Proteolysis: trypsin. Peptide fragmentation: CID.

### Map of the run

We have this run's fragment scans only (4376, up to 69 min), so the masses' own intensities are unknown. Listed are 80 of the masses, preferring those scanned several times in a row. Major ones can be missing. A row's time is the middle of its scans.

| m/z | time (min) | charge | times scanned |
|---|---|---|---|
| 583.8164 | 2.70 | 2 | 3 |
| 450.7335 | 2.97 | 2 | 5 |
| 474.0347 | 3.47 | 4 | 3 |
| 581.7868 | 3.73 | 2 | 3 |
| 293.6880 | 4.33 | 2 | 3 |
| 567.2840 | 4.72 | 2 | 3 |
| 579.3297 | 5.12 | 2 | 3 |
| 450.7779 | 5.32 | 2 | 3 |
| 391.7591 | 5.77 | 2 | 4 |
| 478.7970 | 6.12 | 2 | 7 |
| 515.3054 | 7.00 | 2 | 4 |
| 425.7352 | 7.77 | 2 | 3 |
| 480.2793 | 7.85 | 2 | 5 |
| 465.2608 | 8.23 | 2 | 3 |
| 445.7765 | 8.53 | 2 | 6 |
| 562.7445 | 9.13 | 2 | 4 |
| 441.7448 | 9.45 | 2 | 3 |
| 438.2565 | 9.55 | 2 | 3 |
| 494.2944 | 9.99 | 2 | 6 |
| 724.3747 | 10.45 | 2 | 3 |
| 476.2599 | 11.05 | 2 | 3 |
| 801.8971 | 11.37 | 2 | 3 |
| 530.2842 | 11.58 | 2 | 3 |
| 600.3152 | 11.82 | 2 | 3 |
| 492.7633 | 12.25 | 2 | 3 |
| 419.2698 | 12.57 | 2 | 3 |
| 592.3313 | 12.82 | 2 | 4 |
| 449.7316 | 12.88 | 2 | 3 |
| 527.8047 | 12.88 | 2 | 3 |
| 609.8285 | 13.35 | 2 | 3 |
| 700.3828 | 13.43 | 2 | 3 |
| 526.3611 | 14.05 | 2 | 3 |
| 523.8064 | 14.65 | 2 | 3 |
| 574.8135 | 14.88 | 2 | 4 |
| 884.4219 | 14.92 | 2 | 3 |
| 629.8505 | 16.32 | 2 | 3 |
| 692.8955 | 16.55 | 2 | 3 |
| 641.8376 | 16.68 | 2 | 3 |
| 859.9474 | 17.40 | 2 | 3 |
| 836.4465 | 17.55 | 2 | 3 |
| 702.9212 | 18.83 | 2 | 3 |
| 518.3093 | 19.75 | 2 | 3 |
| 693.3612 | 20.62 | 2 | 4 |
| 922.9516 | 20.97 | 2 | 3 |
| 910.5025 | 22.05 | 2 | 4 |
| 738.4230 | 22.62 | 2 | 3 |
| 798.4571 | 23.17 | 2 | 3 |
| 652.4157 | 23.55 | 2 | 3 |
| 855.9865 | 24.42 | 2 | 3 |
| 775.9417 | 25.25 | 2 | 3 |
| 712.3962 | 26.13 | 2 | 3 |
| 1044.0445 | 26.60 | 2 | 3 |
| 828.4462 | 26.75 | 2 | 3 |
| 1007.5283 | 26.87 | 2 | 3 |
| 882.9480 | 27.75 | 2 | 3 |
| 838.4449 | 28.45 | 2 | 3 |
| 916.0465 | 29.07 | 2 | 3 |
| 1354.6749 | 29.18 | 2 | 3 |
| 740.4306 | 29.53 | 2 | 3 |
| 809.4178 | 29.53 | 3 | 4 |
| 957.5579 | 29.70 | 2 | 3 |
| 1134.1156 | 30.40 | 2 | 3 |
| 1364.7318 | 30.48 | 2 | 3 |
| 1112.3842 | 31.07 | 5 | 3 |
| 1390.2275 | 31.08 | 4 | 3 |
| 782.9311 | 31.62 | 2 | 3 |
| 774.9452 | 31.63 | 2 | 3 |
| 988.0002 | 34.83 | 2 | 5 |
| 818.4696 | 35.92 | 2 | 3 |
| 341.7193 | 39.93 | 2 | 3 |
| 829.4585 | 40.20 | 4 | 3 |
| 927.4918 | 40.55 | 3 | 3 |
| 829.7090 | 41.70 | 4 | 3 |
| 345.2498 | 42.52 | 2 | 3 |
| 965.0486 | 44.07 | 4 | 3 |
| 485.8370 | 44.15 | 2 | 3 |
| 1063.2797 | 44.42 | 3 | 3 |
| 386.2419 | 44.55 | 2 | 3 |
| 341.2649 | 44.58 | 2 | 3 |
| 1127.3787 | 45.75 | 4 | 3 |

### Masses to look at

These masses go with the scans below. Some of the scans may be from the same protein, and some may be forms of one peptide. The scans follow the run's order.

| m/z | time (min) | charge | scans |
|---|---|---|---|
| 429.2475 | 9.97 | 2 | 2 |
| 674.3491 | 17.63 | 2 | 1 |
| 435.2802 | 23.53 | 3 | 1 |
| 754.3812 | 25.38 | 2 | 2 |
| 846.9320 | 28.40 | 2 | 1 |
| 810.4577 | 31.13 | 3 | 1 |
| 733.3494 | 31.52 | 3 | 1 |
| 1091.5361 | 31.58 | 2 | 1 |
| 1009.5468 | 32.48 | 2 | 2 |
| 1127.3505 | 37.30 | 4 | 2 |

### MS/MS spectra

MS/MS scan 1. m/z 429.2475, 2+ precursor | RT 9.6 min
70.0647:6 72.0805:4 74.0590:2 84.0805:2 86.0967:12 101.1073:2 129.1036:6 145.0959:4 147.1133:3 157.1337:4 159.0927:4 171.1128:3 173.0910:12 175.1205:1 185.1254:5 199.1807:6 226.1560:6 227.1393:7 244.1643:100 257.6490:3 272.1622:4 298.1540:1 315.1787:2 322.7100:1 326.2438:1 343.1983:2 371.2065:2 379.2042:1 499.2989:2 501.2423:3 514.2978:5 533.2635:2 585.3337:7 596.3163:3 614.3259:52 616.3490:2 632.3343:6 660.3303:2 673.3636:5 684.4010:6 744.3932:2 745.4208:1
Fragment ions:
- y1 +K, 147.1133
- y2 +P, 244.1643
- y5 +WKD, 673.3636
- y6 +A, 744.3932
- b2 +IA, 185.1254
- b3 +W, 371.2065
- b4 +K, 499.2989
- b5 +D, 614.3259
- y2-H2O, 226.1560
- y2-NH3, 227.1393
- b5-H2O, 596.3163
- a2, 157.1337
- int WK, 315.1787
- int AWKD, 501.2423
- imm(P), 70.0647
- imm(K-NH3), 84.0805
- imm(L/I), 86.0967
- imm(K), 101.1073
- imm(W), 159.0927
Top hit: IAWKDPK
P(correct): 99%

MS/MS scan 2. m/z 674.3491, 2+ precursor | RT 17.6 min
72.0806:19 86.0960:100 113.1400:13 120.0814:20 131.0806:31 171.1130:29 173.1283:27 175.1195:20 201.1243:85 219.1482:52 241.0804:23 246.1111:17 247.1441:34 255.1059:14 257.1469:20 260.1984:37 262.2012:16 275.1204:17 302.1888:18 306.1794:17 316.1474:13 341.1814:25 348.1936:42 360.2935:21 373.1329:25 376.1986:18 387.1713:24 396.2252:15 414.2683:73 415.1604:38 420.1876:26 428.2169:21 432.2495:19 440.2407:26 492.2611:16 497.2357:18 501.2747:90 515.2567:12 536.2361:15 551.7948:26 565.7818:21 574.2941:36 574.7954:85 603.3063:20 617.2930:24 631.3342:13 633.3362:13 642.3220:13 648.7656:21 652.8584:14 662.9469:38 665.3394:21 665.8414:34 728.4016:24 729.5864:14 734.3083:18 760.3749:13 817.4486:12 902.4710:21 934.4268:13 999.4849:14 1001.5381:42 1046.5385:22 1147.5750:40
Fragment ions:
- y4, 414.2683
- y6 +WQ, 728.4016
- y8 +SS, 902.4710
- y10 +GS, 1046.5385
- y11 +T, 1147.5750
- y11^2+, 574.2941
- b2 +SL, 201.1243
- b9, 934.4268
- y10-NH3^2+, 515.2567
- y11-NH3^2+, 565.7818
- b4-H2O, 341.1814
- b5-H2O, 428.2169
- a2, 173.1283
- p-H2O^2+, 665.3394
- p-NH3^2+, 665.8414
- int QPAV, 396.2252
- imm(V), 72.0806
- imm(L/I), 86.0960
Top hit: SLTGSSSWQPAVK
P(correct): 90%

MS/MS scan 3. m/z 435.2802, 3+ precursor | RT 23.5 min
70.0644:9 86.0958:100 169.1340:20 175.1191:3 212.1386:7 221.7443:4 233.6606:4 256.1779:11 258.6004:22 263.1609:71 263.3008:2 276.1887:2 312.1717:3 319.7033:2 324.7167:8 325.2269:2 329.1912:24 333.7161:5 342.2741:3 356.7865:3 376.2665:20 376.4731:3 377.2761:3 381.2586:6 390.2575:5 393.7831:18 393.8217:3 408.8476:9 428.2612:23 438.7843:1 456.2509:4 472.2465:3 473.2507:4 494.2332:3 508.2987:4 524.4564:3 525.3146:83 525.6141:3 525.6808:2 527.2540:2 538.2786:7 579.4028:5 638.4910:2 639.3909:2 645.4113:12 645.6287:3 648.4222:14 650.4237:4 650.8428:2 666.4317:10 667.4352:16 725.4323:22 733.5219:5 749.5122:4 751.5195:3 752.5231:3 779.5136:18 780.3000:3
Fragment ions:
- y1 +R, 175.1191
- y3 +GP, 329.1912
- y4 +V, 428.2612
- y5 +P, 525.3146
- y5^2+, 263.1609
- y6^2+ +L, 319.7033
- y7 +S, 725.4323
- b2 +VR, 256.1779
- b4^2+ +LP, 233.6606
- b5 +L, 579.4028
- b6 +S, 666.4317
- b6^2+, 333.7161
- b7 +L, 779.5136
- b7^2+, 390.2575
- b8^2+ +P, 438.7843
- y3-NH3, 312.1717
- b6-H2O, 648.4222
- b6-H2O^2+, 324.7167
- b7-H2O^2+, 381.2586
- a7, 751.5195
- imm(P), 70.0644
- imm(L/I), 86.0958
Top hit: VRLPLSLPVGPR
P(correct): 99%

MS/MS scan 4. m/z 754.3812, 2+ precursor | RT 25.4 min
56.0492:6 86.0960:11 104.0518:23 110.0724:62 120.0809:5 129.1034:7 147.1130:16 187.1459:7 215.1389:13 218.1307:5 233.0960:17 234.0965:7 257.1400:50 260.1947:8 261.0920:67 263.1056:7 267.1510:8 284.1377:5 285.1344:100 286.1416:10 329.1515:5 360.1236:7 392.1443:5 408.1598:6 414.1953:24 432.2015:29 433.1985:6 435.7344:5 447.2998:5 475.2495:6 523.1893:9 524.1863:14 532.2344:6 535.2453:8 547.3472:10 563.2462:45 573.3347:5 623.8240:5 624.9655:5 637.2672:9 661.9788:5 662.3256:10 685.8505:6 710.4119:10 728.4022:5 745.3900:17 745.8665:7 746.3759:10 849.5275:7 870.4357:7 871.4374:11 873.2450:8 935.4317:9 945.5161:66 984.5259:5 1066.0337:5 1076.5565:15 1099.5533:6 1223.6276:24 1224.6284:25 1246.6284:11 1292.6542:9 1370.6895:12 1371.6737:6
Fragment ions:
- y1 +K, 147.1130
- y8, 1076.5565
- y9 +F, 1223.6276
- y10 +F, 1370.6895
- y10^2+, 685.8505
- b2 +HF, 285.1344
- b3 +F, 432.2015
- y1-H2O, 129.1034
- b3-H2O, 414.1953
- a2, 257.1400
- p-NH3^2+, 745.8665
- imm(H), 110.0724
- imm(F), 120.0809
- y9 isotope, 1224.6284
Top hit: HFFRTRDNWTK
P(correct): 90%

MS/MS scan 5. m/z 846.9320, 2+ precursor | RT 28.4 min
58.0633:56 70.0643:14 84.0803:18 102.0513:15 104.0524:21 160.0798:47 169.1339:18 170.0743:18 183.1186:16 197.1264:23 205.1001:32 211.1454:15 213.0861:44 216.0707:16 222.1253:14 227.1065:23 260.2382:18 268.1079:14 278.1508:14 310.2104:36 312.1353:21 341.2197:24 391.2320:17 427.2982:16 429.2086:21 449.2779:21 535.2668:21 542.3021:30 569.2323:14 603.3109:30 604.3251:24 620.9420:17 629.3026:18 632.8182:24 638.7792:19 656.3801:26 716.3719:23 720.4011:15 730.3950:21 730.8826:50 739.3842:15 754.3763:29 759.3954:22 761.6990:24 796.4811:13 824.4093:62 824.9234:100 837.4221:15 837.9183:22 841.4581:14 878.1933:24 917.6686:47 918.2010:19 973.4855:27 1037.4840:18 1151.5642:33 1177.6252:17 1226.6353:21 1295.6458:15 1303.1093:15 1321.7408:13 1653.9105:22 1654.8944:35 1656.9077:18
Fragment ions:
- y9, 1151.5642
- y10^2+ +L, 632.8182
- b3 +EWL, 429.2086
- b4 +L, 542.3021
- p-H2O^2+, 837.9183
- imm(P), 70.0643
- imm(K-NH3), 84.0803
- imm(M), 104.0524
Top hit: EWLLLELEMYPEK
P(correct): 60%
Could also be: another sequence or form, probability 40%

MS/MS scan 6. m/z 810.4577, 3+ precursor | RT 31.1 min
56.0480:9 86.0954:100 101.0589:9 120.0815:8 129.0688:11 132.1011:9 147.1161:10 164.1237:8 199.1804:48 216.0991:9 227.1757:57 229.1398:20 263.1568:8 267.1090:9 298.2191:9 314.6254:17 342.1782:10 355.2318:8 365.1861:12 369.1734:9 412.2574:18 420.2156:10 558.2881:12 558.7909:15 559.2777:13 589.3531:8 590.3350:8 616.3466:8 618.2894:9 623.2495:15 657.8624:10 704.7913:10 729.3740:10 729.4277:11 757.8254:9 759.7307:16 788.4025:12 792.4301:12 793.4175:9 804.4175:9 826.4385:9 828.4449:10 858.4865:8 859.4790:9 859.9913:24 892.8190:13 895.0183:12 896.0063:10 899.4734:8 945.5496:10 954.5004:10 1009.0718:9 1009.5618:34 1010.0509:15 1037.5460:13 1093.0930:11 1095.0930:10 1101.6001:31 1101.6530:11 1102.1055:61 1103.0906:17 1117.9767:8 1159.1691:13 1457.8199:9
Fragment ions:
- y1 +K, 147.1161
- y10^2+, 616.3466
- y14^2+, 859.9913
- y17^2+ +EVA, 1009.5618
- y19^2+ +GQ, 1102.1055
- b2 +IL, 227.1757
- b4 +GQ, 412.2574
- b8, 858.4865
- y19-H2O^2+, 1093.0930
- a2, 199.1804
- imm(L/I), 86.0954
- imm(F), 120.0815
Top hit: ILGQEVAFININ[Deamidated]KELLQQVMK
P(correct): 10%
Could also be: ILGQEVAFININKELLQ[Deamidated]QVMK, probability 10%; ILGQEVAFININKELLQQ[Deamidated]VMK, probability 10%; another sequence or form, probability 70%
Positional isomers that this scan does not fully resolve.

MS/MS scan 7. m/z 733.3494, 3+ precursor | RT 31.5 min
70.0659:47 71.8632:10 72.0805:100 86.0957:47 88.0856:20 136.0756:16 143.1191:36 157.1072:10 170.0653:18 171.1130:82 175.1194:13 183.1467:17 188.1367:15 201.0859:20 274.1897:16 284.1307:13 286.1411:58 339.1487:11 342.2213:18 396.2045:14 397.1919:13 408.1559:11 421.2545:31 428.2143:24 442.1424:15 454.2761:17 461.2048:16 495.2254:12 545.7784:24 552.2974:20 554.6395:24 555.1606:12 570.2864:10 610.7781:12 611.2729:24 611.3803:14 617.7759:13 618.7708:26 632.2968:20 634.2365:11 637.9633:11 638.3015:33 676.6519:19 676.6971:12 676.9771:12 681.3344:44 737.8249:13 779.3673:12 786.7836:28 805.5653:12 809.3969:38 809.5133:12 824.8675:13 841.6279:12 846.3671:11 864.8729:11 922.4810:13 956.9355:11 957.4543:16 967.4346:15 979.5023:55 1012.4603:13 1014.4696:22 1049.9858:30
Fragment ions: no ion series assigned
Top hit: unknown

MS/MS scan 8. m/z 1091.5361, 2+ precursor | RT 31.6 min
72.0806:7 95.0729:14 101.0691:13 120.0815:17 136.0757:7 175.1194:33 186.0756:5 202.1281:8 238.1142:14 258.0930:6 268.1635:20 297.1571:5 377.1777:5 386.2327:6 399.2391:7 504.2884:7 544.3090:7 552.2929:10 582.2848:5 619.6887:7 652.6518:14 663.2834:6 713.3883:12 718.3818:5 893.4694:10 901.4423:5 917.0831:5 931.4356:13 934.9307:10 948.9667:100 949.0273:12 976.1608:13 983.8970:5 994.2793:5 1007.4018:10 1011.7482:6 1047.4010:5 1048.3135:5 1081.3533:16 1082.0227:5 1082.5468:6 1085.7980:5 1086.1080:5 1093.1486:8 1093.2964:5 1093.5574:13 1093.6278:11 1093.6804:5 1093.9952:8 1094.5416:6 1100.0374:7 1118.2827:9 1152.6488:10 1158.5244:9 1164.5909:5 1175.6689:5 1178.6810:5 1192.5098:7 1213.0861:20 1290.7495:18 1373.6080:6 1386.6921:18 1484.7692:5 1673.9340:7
Fragment ions:
- y1 +R, 175.1194
- y4 +MFV, 552.2929
- y17^2+, 948.9667
- b6, 663.2834
- p-H2O^2+, 1082.5468
- imm(V), 72.0806
- imm(F), 120.0815
Top hit: VADPIEVGIAAEGLQEMFVR with a potassium ion in place of a proton (+37.956 Da) (unlocalised)
P(correct): 40%
Could also be: another sequence or form, probability 60%

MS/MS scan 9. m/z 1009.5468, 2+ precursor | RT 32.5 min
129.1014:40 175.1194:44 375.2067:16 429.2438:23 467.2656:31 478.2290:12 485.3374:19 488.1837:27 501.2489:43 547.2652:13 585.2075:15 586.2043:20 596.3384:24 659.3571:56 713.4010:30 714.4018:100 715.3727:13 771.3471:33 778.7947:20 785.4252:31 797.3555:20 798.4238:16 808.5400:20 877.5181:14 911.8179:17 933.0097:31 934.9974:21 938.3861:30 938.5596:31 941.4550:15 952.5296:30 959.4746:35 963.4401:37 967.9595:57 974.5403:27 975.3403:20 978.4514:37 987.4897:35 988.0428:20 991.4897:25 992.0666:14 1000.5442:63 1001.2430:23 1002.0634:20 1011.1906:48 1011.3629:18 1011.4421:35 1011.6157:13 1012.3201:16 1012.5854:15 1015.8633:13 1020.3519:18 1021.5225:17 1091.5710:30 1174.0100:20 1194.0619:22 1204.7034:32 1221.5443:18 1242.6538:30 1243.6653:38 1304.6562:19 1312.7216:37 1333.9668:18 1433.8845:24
Fragment ions: no ion series assigned
Top hit: no peptide assigned

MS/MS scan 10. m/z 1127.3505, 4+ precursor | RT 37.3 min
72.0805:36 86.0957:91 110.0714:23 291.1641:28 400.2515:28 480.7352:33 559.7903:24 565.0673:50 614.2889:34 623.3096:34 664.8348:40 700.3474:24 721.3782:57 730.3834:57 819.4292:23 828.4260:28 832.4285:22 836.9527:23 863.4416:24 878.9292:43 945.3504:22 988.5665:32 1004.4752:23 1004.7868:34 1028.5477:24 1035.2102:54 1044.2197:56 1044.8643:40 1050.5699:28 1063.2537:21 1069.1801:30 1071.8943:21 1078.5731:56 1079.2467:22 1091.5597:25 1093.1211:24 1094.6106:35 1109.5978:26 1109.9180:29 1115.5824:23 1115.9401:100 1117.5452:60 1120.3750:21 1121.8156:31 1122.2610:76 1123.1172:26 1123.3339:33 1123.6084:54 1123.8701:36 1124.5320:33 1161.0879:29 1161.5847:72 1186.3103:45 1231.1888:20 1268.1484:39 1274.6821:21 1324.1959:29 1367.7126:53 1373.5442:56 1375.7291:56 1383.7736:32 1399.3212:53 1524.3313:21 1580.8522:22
Fragment ions:
- y11, 1161.5847
- y12 +L, 1274.6821
- y13 +T, 1375.7291
- y16^2+ +DEH, 878.9292
- y20^2+, 1091.5597
- b5, 614.2889
- b8 +LNY, 1004.4752
- b9 +I, 1117.5452
- b10^2+ +Q, 623.3096
- b12^2+ +TL, 730.3834
- b27^3+, 1044.2197
- b29^3+ +TL, 1115.5824
- b11-H2O^2+, 664.8348
- b12-H2O^2+, 721.3782
- b14-H2O^2+, 828.4260
- b18-H2O^2+, 1028.5477
- imm(V), 72.0805
- imm(L/I), 86.0957
- imm(H), 110.0714
Top hit: IRNDDLNYIQTLLTVSLTLHLLQADEHTLPIAADLMTSSR via the M+1 peak
P(correct): 55%
Could also be: IRNDDLNYIQTLLTVSLTLHLLQ[Deamidated]ADEHTLPIAADLMTSSR, probability 20%; another sequence or form, probability 25%
Deamidation and a 13C precursor both add about 1 Da.

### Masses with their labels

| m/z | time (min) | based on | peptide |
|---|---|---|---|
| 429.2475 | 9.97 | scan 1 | IAWKDPK |
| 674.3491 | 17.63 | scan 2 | SLTGSSSWQPAVK |
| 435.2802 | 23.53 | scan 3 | VRLPLSLPVGPR |
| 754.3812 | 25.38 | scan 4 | HFFRTRDNWTK |
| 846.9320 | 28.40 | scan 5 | EWLLLELEMYPEK (uncertain) |
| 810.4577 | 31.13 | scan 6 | ILGQEVAFININ[Deamidated]KELLQQVMK (only a guess) |
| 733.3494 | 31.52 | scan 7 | no label |
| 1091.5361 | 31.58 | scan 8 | VADPIEVGIAAEGLQEMFVR + a potassium ion in place of a proton (+37.956 Da) (site open) (only a guess) |
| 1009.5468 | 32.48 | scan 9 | no label |
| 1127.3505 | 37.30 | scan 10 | IRNDDLNYIQTLLTVSLTLHLLQADEHTLPIAADLMTSSR via the M+1 peak (uncertain) |